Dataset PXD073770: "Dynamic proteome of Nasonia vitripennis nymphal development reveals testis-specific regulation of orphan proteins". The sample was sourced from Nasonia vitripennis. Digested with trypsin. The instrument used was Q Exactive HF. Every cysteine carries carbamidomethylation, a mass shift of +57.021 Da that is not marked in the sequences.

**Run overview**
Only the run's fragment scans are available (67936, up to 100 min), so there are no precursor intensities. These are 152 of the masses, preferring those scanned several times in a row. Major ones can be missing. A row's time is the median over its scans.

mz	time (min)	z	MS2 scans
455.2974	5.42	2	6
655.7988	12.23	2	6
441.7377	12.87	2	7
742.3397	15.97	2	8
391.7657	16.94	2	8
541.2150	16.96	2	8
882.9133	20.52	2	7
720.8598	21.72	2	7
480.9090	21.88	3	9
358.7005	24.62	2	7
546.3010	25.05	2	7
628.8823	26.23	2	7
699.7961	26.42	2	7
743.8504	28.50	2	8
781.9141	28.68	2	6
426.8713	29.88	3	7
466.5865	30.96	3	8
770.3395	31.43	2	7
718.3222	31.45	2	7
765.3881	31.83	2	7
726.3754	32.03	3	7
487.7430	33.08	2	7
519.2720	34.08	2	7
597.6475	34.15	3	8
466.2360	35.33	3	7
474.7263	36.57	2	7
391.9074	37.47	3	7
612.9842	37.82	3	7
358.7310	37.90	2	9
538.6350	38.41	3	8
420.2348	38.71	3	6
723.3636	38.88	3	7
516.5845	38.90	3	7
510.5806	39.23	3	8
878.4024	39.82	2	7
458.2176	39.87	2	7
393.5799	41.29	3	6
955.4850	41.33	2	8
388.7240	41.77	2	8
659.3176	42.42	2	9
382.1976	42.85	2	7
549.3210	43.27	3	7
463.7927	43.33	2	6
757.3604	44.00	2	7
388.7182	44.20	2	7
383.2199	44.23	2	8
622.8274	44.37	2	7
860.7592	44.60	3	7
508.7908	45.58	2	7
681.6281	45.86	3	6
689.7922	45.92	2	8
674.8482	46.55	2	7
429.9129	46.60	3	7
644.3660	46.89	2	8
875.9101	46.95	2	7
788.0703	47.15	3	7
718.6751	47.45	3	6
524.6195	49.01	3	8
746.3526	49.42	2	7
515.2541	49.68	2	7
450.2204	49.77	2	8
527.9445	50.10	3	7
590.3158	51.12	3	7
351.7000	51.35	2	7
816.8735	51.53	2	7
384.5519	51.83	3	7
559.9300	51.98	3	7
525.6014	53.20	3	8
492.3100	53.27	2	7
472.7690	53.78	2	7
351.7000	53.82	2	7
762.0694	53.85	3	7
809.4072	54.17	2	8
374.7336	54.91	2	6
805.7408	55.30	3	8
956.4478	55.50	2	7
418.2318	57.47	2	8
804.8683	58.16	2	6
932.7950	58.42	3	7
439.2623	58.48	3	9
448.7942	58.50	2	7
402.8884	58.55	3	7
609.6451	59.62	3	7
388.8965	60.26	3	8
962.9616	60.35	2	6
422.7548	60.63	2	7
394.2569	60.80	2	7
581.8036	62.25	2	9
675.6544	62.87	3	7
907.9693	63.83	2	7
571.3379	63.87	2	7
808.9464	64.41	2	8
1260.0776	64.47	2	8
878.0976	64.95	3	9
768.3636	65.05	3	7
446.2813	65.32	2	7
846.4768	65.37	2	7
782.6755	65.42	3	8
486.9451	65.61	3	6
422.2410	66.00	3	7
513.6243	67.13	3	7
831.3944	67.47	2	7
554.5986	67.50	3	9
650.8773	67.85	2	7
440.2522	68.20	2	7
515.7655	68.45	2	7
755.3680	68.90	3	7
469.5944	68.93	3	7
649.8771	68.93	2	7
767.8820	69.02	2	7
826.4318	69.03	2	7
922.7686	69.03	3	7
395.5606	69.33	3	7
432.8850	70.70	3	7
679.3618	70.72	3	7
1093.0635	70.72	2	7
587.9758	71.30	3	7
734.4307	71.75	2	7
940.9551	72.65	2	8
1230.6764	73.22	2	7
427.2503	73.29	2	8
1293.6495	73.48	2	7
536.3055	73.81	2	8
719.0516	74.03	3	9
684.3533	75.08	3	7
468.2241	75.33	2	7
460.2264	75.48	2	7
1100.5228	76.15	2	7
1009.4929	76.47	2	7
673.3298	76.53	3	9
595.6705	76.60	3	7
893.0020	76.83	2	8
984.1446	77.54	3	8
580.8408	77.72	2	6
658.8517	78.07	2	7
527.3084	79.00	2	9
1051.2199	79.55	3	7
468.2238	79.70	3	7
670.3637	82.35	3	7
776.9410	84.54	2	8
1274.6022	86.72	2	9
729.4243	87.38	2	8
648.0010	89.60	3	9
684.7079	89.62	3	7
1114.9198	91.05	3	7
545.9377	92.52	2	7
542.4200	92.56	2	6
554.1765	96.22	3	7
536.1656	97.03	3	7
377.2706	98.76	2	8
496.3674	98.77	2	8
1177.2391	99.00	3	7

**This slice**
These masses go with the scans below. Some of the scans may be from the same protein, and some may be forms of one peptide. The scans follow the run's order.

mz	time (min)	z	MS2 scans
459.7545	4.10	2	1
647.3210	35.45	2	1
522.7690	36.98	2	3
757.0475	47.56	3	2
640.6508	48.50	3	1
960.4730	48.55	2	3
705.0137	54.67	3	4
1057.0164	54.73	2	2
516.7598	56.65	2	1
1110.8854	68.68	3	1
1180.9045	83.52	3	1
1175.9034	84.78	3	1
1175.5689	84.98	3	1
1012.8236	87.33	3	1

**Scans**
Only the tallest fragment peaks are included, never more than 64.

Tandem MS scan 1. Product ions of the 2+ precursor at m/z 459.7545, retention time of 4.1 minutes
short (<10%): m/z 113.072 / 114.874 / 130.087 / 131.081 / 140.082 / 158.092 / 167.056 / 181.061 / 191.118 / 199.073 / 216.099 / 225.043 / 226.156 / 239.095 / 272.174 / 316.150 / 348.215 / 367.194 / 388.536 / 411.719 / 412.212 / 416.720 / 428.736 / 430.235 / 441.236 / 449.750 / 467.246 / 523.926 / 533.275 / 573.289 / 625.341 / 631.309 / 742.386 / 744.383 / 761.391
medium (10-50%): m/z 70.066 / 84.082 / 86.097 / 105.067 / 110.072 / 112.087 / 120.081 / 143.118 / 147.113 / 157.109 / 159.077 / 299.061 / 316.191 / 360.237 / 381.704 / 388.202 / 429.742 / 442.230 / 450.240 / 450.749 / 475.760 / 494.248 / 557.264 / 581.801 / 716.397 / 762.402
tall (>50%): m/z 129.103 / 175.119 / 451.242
Peak assignments: 175.12 y1, 451.24 prec-NH3(2+), 450.75 prec-H2O(2+), 157.11 y1-H2O, 86.10 imm. L/I, 110.07 imm. H, 112.09 imm. R-NH3, 381.70 y6(2+), 762.40 y6, 716.40 a6, 494.25 b4, 631.31 b5, 158.09 y1-NH3, 744.38 b6, 625.34 y5
Sequences that fit:
1) RHAEHIR (confidence 0.95)
Protein: Glutamine synthetase (A0A7M7IQ76)

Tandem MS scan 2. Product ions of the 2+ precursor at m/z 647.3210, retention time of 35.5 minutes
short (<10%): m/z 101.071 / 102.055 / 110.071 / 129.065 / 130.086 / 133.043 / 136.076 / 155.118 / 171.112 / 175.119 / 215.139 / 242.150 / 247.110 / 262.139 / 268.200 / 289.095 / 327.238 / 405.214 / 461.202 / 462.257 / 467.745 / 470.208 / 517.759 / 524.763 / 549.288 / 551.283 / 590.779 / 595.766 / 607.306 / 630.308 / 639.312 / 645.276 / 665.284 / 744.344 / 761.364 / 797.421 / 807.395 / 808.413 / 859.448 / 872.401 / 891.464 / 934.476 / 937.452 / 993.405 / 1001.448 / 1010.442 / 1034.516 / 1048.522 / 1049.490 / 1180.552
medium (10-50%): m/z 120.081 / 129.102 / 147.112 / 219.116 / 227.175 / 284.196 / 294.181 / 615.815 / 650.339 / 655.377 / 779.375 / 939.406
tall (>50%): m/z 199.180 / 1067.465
Peak assignments: 199.18 a2, 1067.47 y10, 129.10 y1-H2O, 147.11 y1, 939.41 y8, 227.18 b2, 650.34 y6, 284.20 b3, 779.38 y7, 470.21 y8(2+), 549.29 y5, 130.09 y1-NH3, 1010.44 y9, 262.14 y2, 462.26 y4, 101.07 internal GA-CO, 590.78 y11(2+), 133.04 imm. C(cam), 102.06 imm. E, 171.11 internal IG, 129.07 internal GA, 1180.55 y11, 461.20 y8-H2O(2+), 761.36 y7-H2O, 289.10 internal GAC, 242.15 internal IGA
Sequences that fit:
1) LIGACETSSIDK (confidence 0.99)
Protein: Glutamine synthetase (A0A7M7IQ76)

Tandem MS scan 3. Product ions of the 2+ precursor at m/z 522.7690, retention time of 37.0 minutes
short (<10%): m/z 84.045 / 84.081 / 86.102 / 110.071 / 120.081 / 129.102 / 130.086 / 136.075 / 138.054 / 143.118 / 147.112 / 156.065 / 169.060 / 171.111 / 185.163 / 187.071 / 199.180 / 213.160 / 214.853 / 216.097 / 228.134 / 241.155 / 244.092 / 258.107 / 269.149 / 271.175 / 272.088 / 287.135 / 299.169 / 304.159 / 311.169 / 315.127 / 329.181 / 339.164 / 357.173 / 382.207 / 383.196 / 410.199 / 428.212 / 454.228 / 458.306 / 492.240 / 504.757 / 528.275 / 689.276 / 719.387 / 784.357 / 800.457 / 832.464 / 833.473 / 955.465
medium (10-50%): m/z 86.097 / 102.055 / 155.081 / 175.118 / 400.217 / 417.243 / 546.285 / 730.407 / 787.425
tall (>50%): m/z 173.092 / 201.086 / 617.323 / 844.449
Peak assignments: 844.45 y8, 173.09 a2, 617.32 y5, 201.09 b2, 86.10 imm. L/I, 546.29 y4, 102.06 imm. E, 175.12 y1, 787.43 y7, 417.24 y3, 730.41 y6, 400.22 y3-NH3, 304.16 y2, 315.13 b4, 228.13 internal GGL, 258.11 b3, 410.20 b5-H2O, 428.21 b5, 244.09 internal EGG, 299.17 internal GGLA, 84.05 imm. E-H2O, 287.14 y2-NH3, 171.11 internal GL, 528.28 y4-H2O, 169.06 internal EG-H2O, 143.12 internal GL-CO, 357.17 internal EGGL, 187.07 internal EG
Sequences that fit:
1) AEGGLAEIER (confidence 0.99)
Protein: Glutamine synthetase (A0A7M7IQ76)

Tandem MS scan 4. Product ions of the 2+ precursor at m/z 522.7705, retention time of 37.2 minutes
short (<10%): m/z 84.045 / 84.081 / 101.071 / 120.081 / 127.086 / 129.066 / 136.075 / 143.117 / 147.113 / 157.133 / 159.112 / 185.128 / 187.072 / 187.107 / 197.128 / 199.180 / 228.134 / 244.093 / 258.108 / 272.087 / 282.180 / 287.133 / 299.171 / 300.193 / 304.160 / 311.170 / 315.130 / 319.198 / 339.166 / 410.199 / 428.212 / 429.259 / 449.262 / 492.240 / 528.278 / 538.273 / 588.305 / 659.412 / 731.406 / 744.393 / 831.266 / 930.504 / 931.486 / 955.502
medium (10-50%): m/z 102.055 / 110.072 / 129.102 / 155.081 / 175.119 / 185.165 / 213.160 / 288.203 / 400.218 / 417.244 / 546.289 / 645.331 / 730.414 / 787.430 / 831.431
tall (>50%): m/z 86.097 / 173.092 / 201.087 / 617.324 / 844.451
The same precursor as scan 3 and at about the same time. The peaks in common include scan 3's y1, y2, y3, y4, y5, y6, y7 and y8.
Peak assignments: 844.45 y8, 173.09 a2, 86.10 imm. L/I, 201.09 b2, 617.32 y5, 102.06 imm. E, 546.29 y4, 175.12 y1, 417.24 y3, 787.43 y7, 400.22 y3-NH3, 730.41 y6, 315.13 b4, 304.16 y2, 228.13 internal GGL, 258.11 b3, 428.21 b5, 84.05 imm. E-H2O, 410.20 b5-H2O, 244.09 internal EGG, 185.13 internal LA, 528.28 y4-H2O, 299.17 internal GGLA, 287.13 y2-NH3, 157.13 internal LA-CO, 187.07 internal EG
Sequences that fit:
1) AEGGLAEIER (confidence 0.99)
Protein: Glutamine synthetase (A0A7M7IQ76)

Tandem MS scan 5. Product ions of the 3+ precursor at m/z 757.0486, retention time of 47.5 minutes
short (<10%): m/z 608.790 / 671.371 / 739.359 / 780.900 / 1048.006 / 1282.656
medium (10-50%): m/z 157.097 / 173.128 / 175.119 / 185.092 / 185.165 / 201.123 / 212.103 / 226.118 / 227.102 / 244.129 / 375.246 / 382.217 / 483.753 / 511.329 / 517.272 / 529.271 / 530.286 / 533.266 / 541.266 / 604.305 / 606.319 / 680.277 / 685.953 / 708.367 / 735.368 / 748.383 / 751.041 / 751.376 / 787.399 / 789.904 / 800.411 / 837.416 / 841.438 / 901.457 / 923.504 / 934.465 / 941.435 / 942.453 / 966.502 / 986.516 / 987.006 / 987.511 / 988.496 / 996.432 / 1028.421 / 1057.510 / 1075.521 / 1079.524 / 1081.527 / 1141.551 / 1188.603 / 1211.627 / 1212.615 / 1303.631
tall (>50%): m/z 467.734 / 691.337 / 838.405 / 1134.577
Peak assignments: 838.41 y8, 691.34 y7, 175.12 y1, 1303.63 b12, 1081.53 y10, 751.38 prec-NH3(3+), 604.31 y6, 1188.60 b11, 483.75 y9(2+), 1075.52 b10, 966.50 y9, 751.04 prec-H2O(3+), 988.50 b9, 800.41 b7, 789.90 b14(2+), 244.13 internal DK, 1057.51 b10-H2O, 517.27 y5, 157.10 internal GV, 901.46 b8, 201.12 internal SI, 173.13 internal SI-CO, 541.27 y10(2+), 735.37 y14(2+), 1048.01 b20(2+), 780.90 b14-H2O(2+), 671.37 b6
Sequences that fit:
1) RLIGACETSSIDKFSSGVADR (confidence 0.99)
Protein: Glutamine synthetase (A0A7M7IQ76)

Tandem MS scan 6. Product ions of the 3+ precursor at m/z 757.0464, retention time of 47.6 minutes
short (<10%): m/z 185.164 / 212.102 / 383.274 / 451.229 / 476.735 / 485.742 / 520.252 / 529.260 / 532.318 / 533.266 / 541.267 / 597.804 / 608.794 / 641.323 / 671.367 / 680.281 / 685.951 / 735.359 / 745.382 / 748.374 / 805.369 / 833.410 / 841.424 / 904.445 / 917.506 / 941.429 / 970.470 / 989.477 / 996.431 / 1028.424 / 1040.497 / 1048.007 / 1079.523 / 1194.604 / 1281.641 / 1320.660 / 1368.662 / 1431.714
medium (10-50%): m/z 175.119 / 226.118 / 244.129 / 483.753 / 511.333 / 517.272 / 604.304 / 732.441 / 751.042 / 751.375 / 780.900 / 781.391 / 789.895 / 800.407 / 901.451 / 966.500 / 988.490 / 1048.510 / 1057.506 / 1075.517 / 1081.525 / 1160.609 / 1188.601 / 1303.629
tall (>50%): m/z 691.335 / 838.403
Same precursor as scan 5 and at about the same time. The peaks in common include that scan's y6, y7, y8, y9, y9(2+), y10, y10(2+) and y14(2+).
Peak assignments: 838.40 y8, 691.34 y7, 1303.63 b12, 1081.53 y10, 1075.52 b10, 1188.60 b11, 175.12 y1, 751.38 prec-NH3(3+), 483.75 y9(2+), 604.30 y6, 966.50 y9, 800.41 b7, 244.13 internal DK, 751.04 prec-H2O(3+), 1057.51 b10-H2O, 780.90 b14-H2O(2+), 789.90 b14(2+), 517.27 y5, 901.45 b8, 988.49 b9, 511.33 b5, 1048.51 y20-NH3(2+), 1160.61 a11, 781.39 b14-NH3(2+), 541.27 y10(2+), 671.37 b6, 735.36 y14(2+), 451.23 b8(2+), 1368.66 y13, 485.74 b9-H2O(2+), 383.27 b3, 529.26 b10-H2O(2+), 1048.01 b20(2+), 1194.60 y11, 1281.64 y12, 833.41 b15(2+), 597.80 y11(2+), 641.32 y12(2+), 970.47 b9-H2O, 1431.71 b13
Sequences that fit:
1) RLIGACETSSIDKFSSGVADR (confidence 0.99)
Protein: Glutamine synthetase (A0A7M7IQ76)

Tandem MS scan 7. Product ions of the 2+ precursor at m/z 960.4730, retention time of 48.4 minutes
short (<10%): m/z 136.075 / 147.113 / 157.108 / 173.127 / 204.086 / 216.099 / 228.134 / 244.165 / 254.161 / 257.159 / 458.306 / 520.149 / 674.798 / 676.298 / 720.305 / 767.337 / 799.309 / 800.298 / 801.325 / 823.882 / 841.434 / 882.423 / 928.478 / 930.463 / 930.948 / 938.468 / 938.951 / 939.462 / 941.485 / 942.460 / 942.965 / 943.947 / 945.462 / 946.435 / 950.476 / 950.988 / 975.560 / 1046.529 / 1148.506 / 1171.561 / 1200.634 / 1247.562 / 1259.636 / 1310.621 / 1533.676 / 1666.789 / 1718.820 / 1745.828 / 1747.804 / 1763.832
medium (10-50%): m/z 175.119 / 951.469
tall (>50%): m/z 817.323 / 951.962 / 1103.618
Peak assignments: 817.32 b7, 1103.62 y10, 951.96 prec-NH3(2+), 951.47 prec-H2O(2+), 175.12 y1, 254.16 b2, 800.30 b7-NH3, 1745.83 b16, 1763.83 y16, 767.34 b14(2+), 157.11 y1-H2O, 799.31 b7-H2O, 1247.56 b11, 1666.79 y15, 136.08 imm. Y, 257.16 y2-NH3, 882.42 y16(2+), 216.10 internal TN, 823.88 b15(2+), 1200.63 y11-H2O, 674.80 b12(2+), 1533.68 b14, 458.31 y4
Sequences that fit:
1) RPSSNCDPYAVTNALVR (confidence 0.99)
Protein: Glutamine synthetase (A0A7M7IQ76)

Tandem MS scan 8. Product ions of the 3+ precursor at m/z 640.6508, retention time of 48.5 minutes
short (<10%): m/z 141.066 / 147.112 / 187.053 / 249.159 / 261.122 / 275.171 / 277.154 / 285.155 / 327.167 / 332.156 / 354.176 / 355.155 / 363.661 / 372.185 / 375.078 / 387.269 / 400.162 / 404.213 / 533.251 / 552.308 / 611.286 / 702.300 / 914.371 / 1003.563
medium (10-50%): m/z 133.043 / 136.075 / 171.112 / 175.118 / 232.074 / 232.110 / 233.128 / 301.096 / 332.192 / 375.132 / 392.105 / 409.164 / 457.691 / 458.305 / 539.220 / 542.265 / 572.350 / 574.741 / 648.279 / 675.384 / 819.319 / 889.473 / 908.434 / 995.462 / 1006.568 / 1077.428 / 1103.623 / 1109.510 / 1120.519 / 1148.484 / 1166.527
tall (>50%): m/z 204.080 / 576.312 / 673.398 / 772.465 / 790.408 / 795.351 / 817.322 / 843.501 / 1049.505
The same neutral mass as scan 7, in a different charge state and at about the same time. Shared peaks include that scan's b7, y1, y4 and y10.
Peak assignments: 817.32 b7, 673.40 y6, 843.50 y8, 772.47 y7, 572.35 y5, 457.69 b8(2+), 133.04 imm. C(cam), 233.13 internal PY-CO, 1148.48 b10, 1103.62 y10, 409.16 b7(2+), 136.08 imm. Y, 1006.57 y9, 458.31 y4, 1077.43 b9, 574.74 b10(2+), 171.11 internal AV, 175.12 y1, 542.27 b5, 539.22 b9(2+), 261.12 internal PY, 702.30 b6, 400.16 b7-H2O(2+), 914.37 b8, 387.27 y3, 332.16 internal PYA, 552.31 y10(2+)
Sequences that fit:
1) RPSSNCDPYAVTNALVR (confidence 0.99)
Protein: Glutamine synthetase (A0A7M7IQ76)
Likely co-fragmented peptide: CACVDVPFGGAK/2 at m/z 640.79, with 147.11 y1, 232.07 b2, 275.17 y3, 332.19 y4, 392.11 b3, 576.31 y6, 675.38 y7, 790.41 y8, 889.47 y9, 1049.51 y10

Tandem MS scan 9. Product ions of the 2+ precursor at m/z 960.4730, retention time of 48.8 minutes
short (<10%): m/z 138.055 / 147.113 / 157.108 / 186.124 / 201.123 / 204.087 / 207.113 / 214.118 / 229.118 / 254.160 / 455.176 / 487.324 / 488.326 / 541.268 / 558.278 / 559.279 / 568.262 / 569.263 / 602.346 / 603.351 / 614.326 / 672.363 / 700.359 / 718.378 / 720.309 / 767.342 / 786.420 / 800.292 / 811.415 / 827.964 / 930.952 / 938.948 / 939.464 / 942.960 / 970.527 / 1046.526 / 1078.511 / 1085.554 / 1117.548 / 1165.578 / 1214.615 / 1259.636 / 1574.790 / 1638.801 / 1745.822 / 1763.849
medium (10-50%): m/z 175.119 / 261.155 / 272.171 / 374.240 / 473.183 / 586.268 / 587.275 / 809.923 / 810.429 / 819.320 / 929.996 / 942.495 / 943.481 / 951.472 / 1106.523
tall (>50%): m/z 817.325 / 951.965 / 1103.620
The same precursor as scan 7 and at about the same time. The peaks in common include that scan's b2, b7, b14(2+), b16, y1, y10 and y16.
Peak assignments: 817.33 b7, 1103.62 y10, 951.97 prec-NH3(2+), 951.47 prec-H2O(2+), 175.12 y1, 254.16 b2, 800.29 b7-NH3, 767.34 b14(2+), 1745.82 b16, 157.11 y1-H2O, 1763.85 y16, 201.12 internal VT
Sequences that fit:
1) RPSSNCDPYAVTNALVR (confidence 0.90)
Protein: Glutamine synthetase (A0A7M7IQ76)

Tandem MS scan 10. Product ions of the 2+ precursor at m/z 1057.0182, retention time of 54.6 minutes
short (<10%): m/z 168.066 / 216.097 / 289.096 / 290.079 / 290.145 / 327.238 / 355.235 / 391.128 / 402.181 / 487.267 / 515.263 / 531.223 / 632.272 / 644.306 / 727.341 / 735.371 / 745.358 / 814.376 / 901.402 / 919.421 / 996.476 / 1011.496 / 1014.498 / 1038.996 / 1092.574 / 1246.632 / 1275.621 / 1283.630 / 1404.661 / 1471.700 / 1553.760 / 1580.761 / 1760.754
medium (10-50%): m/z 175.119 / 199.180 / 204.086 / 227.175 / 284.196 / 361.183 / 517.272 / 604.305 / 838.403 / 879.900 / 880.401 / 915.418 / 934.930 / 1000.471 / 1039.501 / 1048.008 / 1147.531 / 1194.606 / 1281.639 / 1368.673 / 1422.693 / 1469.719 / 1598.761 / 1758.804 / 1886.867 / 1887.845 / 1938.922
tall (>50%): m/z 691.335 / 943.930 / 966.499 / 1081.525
Against scan 6, this peptide measures about 156.10 Da lighter. Shared peaks include that scan's y7, y8, y9, y10, y11, y12, y13 and y14(2+). Shifted by that mass: scan 6's b3 to 227.18 (b2 here), b5 to 355.24 (b4 here), b6 to 515.26 (b5 here), b7 to 644.31 (b6 here), b8 to 745.36 (b7 here).
Peak assignments: 943.93 y18(2+), 1081.53 y10, 966.50 y9, 691.34 y7, 1368.67 y13, 1469.72 y14, 838.40 y8, 175.12 y1, 1048.01 prec-H2O(2+), 1281.64 y12, 880.40 y16(2+) isotope, 1598.76 y15, 1194.61 y11, 199.18 a2, 879.90 y16(2+), 1000.47 y19(2+), 1758.80 y16, 284.20 b3, 1886.87 y18, 361.18 y3, 915.42 y17(2+), 604.31 y6, 1938.92 b19, 517.27 y5, 1422.69 b13, 1147.53 b11, 227.18 b2, 934.93 y18-H2O(2+), 327.24 a4, 289.10 internal GAC, 644.31 b6, 901.40 b9-H2O, 355.24 b4, 745.36 b7, 735.37 y14(2+), 402.18 internal IGAC, 1014.50 b10-H2O, 391.13 internal CET, 290.08 internal CE, 1580.76 y15-H2O, 515.26 b5, 727.34 b7-H2O, 919.42 b9, 814.38 b8-H2O, 290.15 y2, 1275.62 b12, 487.27 a5
Sequences that fit:
1) LIGACETSSIDKFSSGVADR (confidence 0.99)
Protein: Glutamine synthetase (A0A7M7IQ76)

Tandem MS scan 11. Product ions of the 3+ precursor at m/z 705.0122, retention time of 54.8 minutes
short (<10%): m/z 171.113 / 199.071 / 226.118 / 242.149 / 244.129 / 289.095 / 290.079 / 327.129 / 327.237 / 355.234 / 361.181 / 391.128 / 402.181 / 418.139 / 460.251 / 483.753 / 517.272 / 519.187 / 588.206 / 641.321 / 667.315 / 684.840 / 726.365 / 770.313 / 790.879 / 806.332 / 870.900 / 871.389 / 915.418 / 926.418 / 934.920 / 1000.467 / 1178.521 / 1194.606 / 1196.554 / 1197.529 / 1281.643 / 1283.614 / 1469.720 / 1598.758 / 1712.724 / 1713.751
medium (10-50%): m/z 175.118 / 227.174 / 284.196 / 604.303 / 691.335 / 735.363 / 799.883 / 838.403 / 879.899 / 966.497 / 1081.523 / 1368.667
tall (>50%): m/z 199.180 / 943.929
The same neutral mass as scan 10, in a different charge state and at about the same time. The peaks in common include that scan's y13, y14, y14(2+), y15, y16(2+), y17(2+), y18(2+) and y19(2+).
Peak assignments: 943.93 y18(2+), 199.18 a2, 691.34 y7, 879.90 y16(2+), 838.40 y8, 227.17 b2, 1081.52 y10, 735.36 y14(2+), 966.50 y9, 175.12 y1, 604.30 y6, 284.20 b3, 799.88 y15(2+), 1368.67 y13, 934.92 y18-H2O(2+), 1281.64 y12, 1000.47 y19(2+), 1194.61 y11, 915.42 y17(2+), 517.27 y5, 1469.72 y14, 290.08 internal CE, 289.10 internal GAC, 684.84 y13(2+), 361.18 y3, 871.39 y16-NH3(2+), 391.13 internal CET, 641.32 y12(2+), 327.24 a4, 790.88 y15-H2O(2+), 242.15 internal IGA, 870.90 y16-H2O(2+), 1598.76 y15, 244.13 internal DK, 418.14 internal GACE, 171.11 internal IG, 355.23 b4, 483.75 y9(2+), 667.32 y19(3+), 402.18 internal IGAC, 460.25 y4
Sequences that fit:
1) LIGACETSSIDKFSSGVADR (confidence 0.99)
Protein: Glutamine synthetase (A0A7M7IQ76)

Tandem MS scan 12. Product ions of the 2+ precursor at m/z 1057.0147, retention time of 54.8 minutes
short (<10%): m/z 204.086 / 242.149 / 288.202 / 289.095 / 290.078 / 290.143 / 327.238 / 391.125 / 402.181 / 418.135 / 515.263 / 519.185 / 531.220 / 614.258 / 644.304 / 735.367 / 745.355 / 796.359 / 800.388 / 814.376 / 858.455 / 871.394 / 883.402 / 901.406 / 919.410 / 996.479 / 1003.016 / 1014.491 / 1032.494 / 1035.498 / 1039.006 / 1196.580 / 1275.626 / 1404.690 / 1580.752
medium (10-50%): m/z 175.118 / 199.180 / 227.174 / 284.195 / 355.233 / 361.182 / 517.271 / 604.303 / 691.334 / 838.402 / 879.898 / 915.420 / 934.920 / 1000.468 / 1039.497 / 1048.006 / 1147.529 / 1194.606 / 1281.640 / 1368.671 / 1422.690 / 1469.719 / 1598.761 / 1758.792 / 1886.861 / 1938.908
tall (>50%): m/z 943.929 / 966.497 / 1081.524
Same neutral mass as scan 11, in a different charge state and at about the same time. Shared peaks include scan 11's y13, y14, y14(2+), y15, y16(2+), y17(2+), y18(2+) and y19(2+).
Peak assignments: 943.93 y18(2+), 966.50 y9, 1081.52 y10, 175.12 y1, 838.40 y8, 1368.67 y13, 1469.72 y14, 691.33 y7, 1048.01 prec-H2O(2+), 1281.64 y12, 879.90 y16(2+), 1194.61 y11, 199.18 a2, 1598.76 y15, 1758.79 y16, 284.20 b3, 1000.47 y19(2+), 361.18 y3, 915.42 y17(2+), 1886.86 y18, 604.30 y6, 1147.53 b11, 1938.91 b19, 517.27 y5, 1422.69 b13, 227.17 b2, 355.23 b4, 934.92 y18-H2O(2+), 289.10 internal GAC, 644.30 b6, 327.24 a4, 735.37 y14(2+), 745.36 b7, 901.41 b9-H2O, 1014.49 b10-H2O, 402.18 internal IGAC, 242.15 internal IGA, 290.14 y2, 418.14 internal GACE, 290.08 internal CE, 515.26 b5, 391.13 internal CET, 1275.63 b12, 1032.49 b10, 919.41 b9, 814.38 b8-H2O, 1404.69 b13-H2O, 871.39 y16-NH3(2+), 1580.75 y15-H2O
Sequences that fit:
1) LIGACETSSIDKFSSGVADR (confidence 0.99)
Protein: Glutamine synthetase (A0A7M7IQ76)

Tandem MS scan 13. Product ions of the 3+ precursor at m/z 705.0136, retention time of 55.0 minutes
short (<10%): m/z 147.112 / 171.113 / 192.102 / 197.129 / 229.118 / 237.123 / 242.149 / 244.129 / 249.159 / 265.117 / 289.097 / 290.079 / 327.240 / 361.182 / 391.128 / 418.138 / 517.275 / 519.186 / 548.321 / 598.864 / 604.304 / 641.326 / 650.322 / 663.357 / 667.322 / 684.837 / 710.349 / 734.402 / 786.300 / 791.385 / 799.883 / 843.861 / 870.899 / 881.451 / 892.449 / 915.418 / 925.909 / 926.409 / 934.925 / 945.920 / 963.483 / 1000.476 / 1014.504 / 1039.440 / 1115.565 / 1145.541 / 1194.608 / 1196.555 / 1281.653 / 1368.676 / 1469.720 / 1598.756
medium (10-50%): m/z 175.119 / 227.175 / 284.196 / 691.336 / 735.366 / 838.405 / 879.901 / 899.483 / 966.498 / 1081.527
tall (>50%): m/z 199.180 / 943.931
The same neutral mass as scan 10, at another charge and at about the same time. Shared peaks include that scan's y13, y14, y14(2+), y15, y16(2+), y17(2+), y18(2+) and y19(2+).
Peak assignments: 943.93 y18(2+), 199.18 a2, 879.90 y16(2+), 838.41 y8, 691.34 y7, 1081.53 y10, 227.18 b2, 735.37 y14(2+), 175.12 y1, 284.20 b3, 966.50 y9, 604.30 y6, 915.42 y17(2+), 799.88 y15(2+), 1368.68 y13, 934.93 y18-H2O(2+), 1281.65 y12, 1194.61 y11, 684.84 y13(2+), 1000.48 y19(2+), 517.28 y5, 361.18 y3, 289.10 internal GAC, 1469.72 y14, 641.33 y12(2+), 290.08 internal CE, 242.15 internal IGA, 870.90 y16-H2O(2+), 391.13 internal CET, 171.11 internal IG, 244.13 internal DK, 418.14 internal GACE, 1598.76 y15, 229.12 internal ID
Sequences that fit:
1) LIGACETSSIDKFSSGVADR (confidence 0.99)
Protein: Glutamine synthetase (A0A7M7IQ76)

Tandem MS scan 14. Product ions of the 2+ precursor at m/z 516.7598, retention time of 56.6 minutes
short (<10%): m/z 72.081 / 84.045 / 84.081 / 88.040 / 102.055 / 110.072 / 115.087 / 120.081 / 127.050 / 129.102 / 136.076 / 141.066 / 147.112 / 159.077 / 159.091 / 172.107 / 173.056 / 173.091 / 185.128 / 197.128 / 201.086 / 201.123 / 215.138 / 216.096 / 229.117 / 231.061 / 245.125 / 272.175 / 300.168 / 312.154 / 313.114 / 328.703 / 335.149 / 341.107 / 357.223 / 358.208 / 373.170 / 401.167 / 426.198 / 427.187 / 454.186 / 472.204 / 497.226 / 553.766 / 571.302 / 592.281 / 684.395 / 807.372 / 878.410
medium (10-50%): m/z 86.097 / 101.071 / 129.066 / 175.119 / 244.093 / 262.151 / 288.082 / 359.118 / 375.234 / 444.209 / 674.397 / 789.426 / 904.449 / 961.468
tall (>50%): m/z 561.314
Peak assignments: 561.31 y4, 375.23 y3, 129.07 b2, 674.40 y5, 86.10 imm. L/I, 359.12 b4, 262.15 y2, 789.43 y6, 244.09 b3, 175.12 y1, 444.21 a5, 288.08 internal GDD, 101.07 a2, 904.45 y7, 961.47 y8, 201.12 internal LS, 159.09 imm. W, 472.20 b5, 229.12 internal DL, 300.17 internal LW, 173.06 internal GD, 358.21 y3-NH3, 231.06 internal DD, 341.11 b4-H2O, 245.13 y2-NH3, 401.17 internal GDDL, 272.18 internal LW-CO, 88.04 imm. D, 216.10 a3, 357.22 y3-H2O
Sequences that fit:
1) AGDDLWLSR (confidence 0.99)
Protein: Glutamine synthetase (A0A7M7IQ76)

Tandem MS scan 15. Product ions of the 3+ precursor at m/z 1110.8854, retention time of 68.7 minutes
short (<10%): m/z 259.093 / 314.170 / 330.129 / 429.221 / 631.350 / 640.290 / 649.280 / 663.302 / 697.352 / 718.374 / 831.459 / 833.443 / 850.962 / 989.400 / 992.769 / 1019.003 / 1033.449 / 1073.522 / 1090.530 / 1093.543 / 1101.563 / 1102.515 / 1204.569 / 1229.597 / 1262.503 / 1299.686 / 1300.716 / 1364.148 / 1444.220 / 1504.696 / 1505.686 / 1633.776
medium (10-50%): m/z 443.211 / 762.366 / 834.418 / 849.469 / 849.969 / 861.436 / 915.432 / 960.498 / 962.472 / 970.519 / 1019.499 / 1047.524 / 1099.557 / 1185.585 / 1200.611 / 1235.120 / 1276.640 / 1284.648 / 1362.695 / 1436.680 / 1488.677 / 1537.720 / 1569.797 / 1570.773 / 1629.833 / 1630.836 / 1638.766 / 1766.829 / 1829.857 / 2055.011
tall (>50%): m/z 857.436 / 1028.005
Peak assignments: 1028.01 y20(2+), 1284.65 y25(2+), 1362.70 y27(2+), 1235.12 y24(2+), 1185.59 y23(2+), 970.52 b19(2+), 915.43 y18(2+), 1019.50 y20-NH3(2+), 762.37 b7, 1829.86 y18, 861.44 b8, 2055.01 y20, 1047.52 b10, 962.47 y9, 834.42 y7, 960.50 b9, 443.21 b4, 1505.69 y15 isotope, 1444.22 y28(2+), 314.17 b3, 1090.53 y11, 1504.70 y15, 330.13 internal AEE, 1019.00 y20-H2O(2+), 1204.57 y12, 697.35 y6, 833.44 a8, 259.09 internal EE, 663.30 b6
Sequences that fit:
1) IAEEYGVVVSLDPKPVEGGWNGAGAHTNFSTK picked at isotope +1 (confidence 0.99)
Protein: Glutamine synthetase (A0A7M7IQ76)

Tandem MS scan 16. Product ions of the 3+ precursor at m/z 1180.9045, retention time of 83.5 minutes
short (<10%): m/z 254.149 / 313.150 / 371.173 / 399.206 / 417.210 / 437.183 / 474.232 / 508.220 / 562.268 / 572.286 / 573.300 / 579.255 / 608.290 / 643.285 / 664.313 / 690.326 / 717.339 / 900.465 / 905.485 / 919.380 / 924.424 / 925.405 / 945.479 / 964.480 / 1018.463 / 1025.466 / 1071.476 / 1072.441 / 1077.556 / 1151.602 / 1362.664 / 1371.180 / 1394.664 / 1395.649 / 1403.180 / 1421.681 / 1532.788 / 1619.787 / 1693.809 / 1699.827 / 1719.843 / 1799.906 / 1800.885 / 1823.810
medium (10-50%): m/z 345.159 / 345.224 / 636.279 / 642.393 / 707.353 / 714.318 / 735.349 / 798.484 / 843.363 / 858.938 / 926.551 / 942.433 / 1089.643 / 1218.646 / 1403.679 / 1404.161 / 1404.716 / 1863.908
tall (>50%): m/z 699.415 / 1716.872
Peak assignments: 699.42 y7, 1716.87 y15, 735.35 b7, 1404.72 y12, 798.48 y8, 642.39 y6, 1218.65 y11, 1403.68 y25(2+) isotope, 707.35 a7, 926.55 y9, 345.22 y3, 636.28 b6, 345.16 b3, 858.94 y15(2+), 1863.91 y16, 1403.18 y25(2+), 717.34 b7-H2O, 1532.79 y13, 508.22 b4, 1799.91 y16-CH4SO, 1371.18 y25-CH4SO(2+), 371.17 internal PIC, 437.18 internal CLY, 1394.66 y25-NH3(2+), 579.26 b5, 254.15 internal GVP, 643.29 internal PICGTN, 1823.81 b17, 945.48 b9, 1699.83 y15-NH3, 608.29 a6, 313.15 internal PSQ
Sequences that fit:
1) ACLYAGVPICGTNAEVM(ox)PSQWEYQVGPSLGIR picked at isotope +1 (confidence 0.95)
Protein: Glutamine synthetase (A0A7M7IQ76)

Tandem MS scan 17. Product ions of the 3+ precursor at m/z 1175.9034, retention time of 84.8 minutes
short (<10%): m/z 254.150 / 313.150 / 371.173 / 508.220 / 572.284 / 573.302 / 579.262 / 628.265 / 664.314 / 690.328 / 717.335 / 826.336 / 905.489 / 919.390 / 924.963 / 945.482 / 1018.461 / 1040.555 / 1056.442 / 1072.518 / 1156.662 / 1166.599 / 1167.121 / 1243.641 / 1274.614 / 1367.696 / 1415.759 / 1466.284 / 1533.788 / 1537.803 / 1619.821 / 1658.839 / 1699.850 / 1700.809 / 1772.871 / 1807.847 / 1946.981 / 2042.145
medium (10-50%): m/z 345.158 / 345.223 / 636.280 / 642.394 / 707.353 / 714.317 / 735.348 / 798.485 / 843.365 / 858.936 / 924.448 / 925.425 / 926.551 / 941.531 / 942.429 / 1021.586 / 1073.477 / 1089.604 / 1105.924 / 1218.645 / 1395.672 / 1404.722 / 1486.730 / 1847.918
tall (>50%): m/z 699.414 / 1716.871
Peak assignments: 699.41 y7, 1716.87 y15, 735.35 b7, 1089.60 y10, 642.39 y6, 798.49 y8, 1404.72 y12, 1218.65 y11, 1847.92 y16, 926.55 y9, 707.35 a7, 345.22 y3, 858.94 y15(2+), 636.28 b6, 924.45 y16(2+), 345.16 b3, 508.22 b4, 1619.82 y14, 579.26 b5, 1946.98 y17, 313.15 internal PSQ, 254.15 internal GVP, 1699.85 y15-NH3, 717.34 b7-H2O, 945.48 b9, 371.17 internal PIC
Sequences that fit:
1) ACLYAGVPICGTNAEVMPSQWEYQVGPSLGIR picked at isotope +2 (confidence 0.85)
2) ACLYAGVPICGTN(deam)AEVMPSQWEYQVGPSLGIR picked at isotope +1 (confidence 0.15)
Protein: Glutamine synthetase (A0A7M7IQ76)

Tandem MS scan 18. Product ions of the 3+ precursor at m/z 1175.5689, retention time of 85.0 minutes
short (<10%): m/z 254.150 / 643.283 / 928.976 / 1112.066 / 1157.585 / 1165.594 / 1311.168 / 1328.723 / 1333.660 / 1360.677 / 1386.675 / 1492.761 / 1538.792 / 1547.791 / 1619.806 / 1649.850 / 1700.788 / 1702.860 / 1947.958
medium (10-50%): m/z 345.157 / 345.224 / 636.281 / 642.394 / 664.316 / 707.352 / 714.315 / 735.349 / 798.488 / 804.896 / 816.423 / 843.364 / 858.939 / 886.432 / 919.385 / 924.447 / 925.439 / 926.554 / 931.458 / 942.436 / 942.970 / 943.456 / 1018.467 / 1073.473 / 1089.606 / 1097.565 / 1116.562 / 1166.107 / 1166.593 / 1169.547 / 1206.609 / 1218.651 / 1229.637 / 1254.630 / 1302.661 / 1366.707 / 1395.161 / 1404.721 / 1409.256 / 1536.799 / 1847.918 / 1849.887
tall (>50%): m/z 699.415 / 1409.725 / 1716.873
Peak assignments: 699.42 y7, 1716.87 y15, 735.35 b7, 798.49 y8, 642.39 y6, 1089.61 y10, 1404.72 y12, 1218.65 y11, 1847.92 y16, 926.55 y9, 707.35 a7, 858.94 y15(2+), 345.22 y3, 636.28 b6, 1169.55 prec-NH3(3+), 345.16 b3, 924.45 y16(2+), 1395.16 y25(2+), 254.15 internal GVP, 1619.81 y14, 643.28 internal PICGTN, 1386.68 y25-NH3(2+)
Sequences that fit:
1) ACLYAGVPICGTNAEVMPSQWEYQVGPSLGIR picked at isotope +1 (confidence 0.85)
Protein: Glutamine synthetase (A0A7M7IQ76)

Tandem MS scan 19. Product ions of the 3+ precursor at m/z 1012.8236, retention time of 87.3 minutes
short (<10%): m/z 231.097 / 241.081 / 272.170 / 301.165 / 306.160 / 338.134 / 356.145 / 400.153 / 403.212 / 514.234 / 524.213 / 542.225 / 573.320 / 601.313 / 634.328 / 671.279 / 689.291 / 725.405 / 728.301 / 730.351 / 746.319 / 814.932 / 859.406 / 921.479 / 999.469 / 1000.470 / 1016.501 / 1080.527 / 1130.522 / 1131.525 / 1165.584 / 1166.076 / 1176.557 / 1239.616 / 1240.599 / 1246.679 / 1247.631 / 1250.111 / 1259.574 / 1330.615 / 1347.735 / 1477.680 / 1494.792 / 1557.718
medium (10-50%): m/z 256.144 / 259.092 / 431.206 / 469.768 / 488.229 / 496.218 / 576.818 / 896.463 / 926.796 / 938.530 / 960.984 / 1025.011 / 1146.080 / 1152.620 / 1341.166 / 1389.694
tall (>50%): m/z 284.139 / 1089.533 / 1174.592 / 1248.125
Peak assignments: 1174.59 y20(2+), 1248.13 y21(2+), 1089.53 y18(2+), 284.14 internal PW, 256.14 internal PW-CO, 938.53 y8, 926.80 y23(3+), 1025.01 y17(2+), 1146.08 y19(2+), 1389.69 y23(2+), 896.46 y15(2+), 431.21 internal PWF, 1341.17 y22(2+), 259.09 b2, 469.77 y8(2+), 488.23 internal PWFG, 960.98 y16(2+), 1152.62 y10, 576.82 y10(2+), 524.21 b4-H2O, 1080.53 y18-H2O(2+), 231.10 a2, 601.31 internal PWFGI, 725.41 y6, 338.13 b3-H2O, 1016.50 y17-NH3(2+), 1166.08 y20-NH3(2+), 730.35 internal PWFGIE, 689.29 b5, 241.08 b2-H2O, 728.30 b6-H2O, 814.93 y14(2+), 1239.62 y21-NH3(2+), 542.23 b4, 272.17 y2, 671.28 b5-H2O, 356.15 b3, 859.41 b7, 634.33 y11(2+), 1165.58 y20-H2O(2+), 746.32 b6
Sequences that fit:
1) EEPWFGIEQEYTFLDVDGRPLGWPR (confidence 0.99)
Protein: Glutamine synthetase (A0A7M7IQ76)

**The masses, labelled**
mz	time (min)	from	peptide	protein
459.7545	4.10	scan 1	RHAEHIR	Glutamine synthetase (A0A7M7IQ76)
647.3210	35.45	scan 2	LIGACETSSIDK	Glutamine synthetase (A0A7M7IQ76)
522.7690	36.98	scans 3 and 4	AEGGLAEIER	Glutamine synthetase (A0A7M7IQ76)
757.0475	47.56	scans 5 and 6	RLIGACETSSIDKFSSGVADR	Glutamine synthetase (A0A7M7IQ76)
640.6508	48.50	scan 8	RPSSNCDPYAVTNALVR	Glutamine synthetase (A0A7M7IQ76)
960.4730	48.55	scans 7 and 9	RPSSNCDPYAVTNALVR	Glutamine synthetase (A0A7M7IQ76)
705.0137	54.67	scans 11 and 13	LIGACETSSIDKFSSGVADR	Glutamine synthetase (A0A7M7IQ76)
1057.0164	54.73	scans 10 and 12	LIGACETSSIDKFSSGVADR	Glutamine synthetase (A0A7M7IQ76)
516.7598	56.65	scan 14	AGDDLWLSR	Glutamine synthetase (A0A7M7IQ76)
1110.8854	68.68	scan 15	IAEEYGVVVSLDPKPVEGGWNGAGAHTNFSTK picked at isotope +1	Glutamine synthetase (A0A7M7IQ76)
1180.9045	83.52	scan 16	ACLYAGVPICGTNAEVM(ox)PSQWEYQVGPSLGIR picked at isotope +1	Glutamine synthetase (A0A7M7IQ76)
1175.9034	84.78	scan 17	ACLYAGVPICGTNAEVMPSQWEYQVGPSLGIR picked at isotope +2	Glutamine synthetase (A0A7M7IQ76)
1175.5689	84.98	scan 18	ACLYAGVPICGTNAEVMPSQWEYQVGPSLGIR picked at isotope +1	Glutamine synthetase (A0A7M7IQ76)
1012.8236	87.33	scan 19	EEPWFGIEQEYTFLDVDGRPLGWPR	Glutamine synthetase (A0A7M7IQ76)

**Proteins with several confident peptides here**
- Scans 1, 2, 3, 4, 5, 6, 7, 8, 9, 10, 11, 12, 13, 14, 15, 16, 17, 18 and 19: 10 peptides of Glutamine synthetase (A0A7M7IQ76). These scans cover residues 135-159, 190-230, 236-267, 271-280, 288-294, 307-327 and 349-365 of its 371 residues.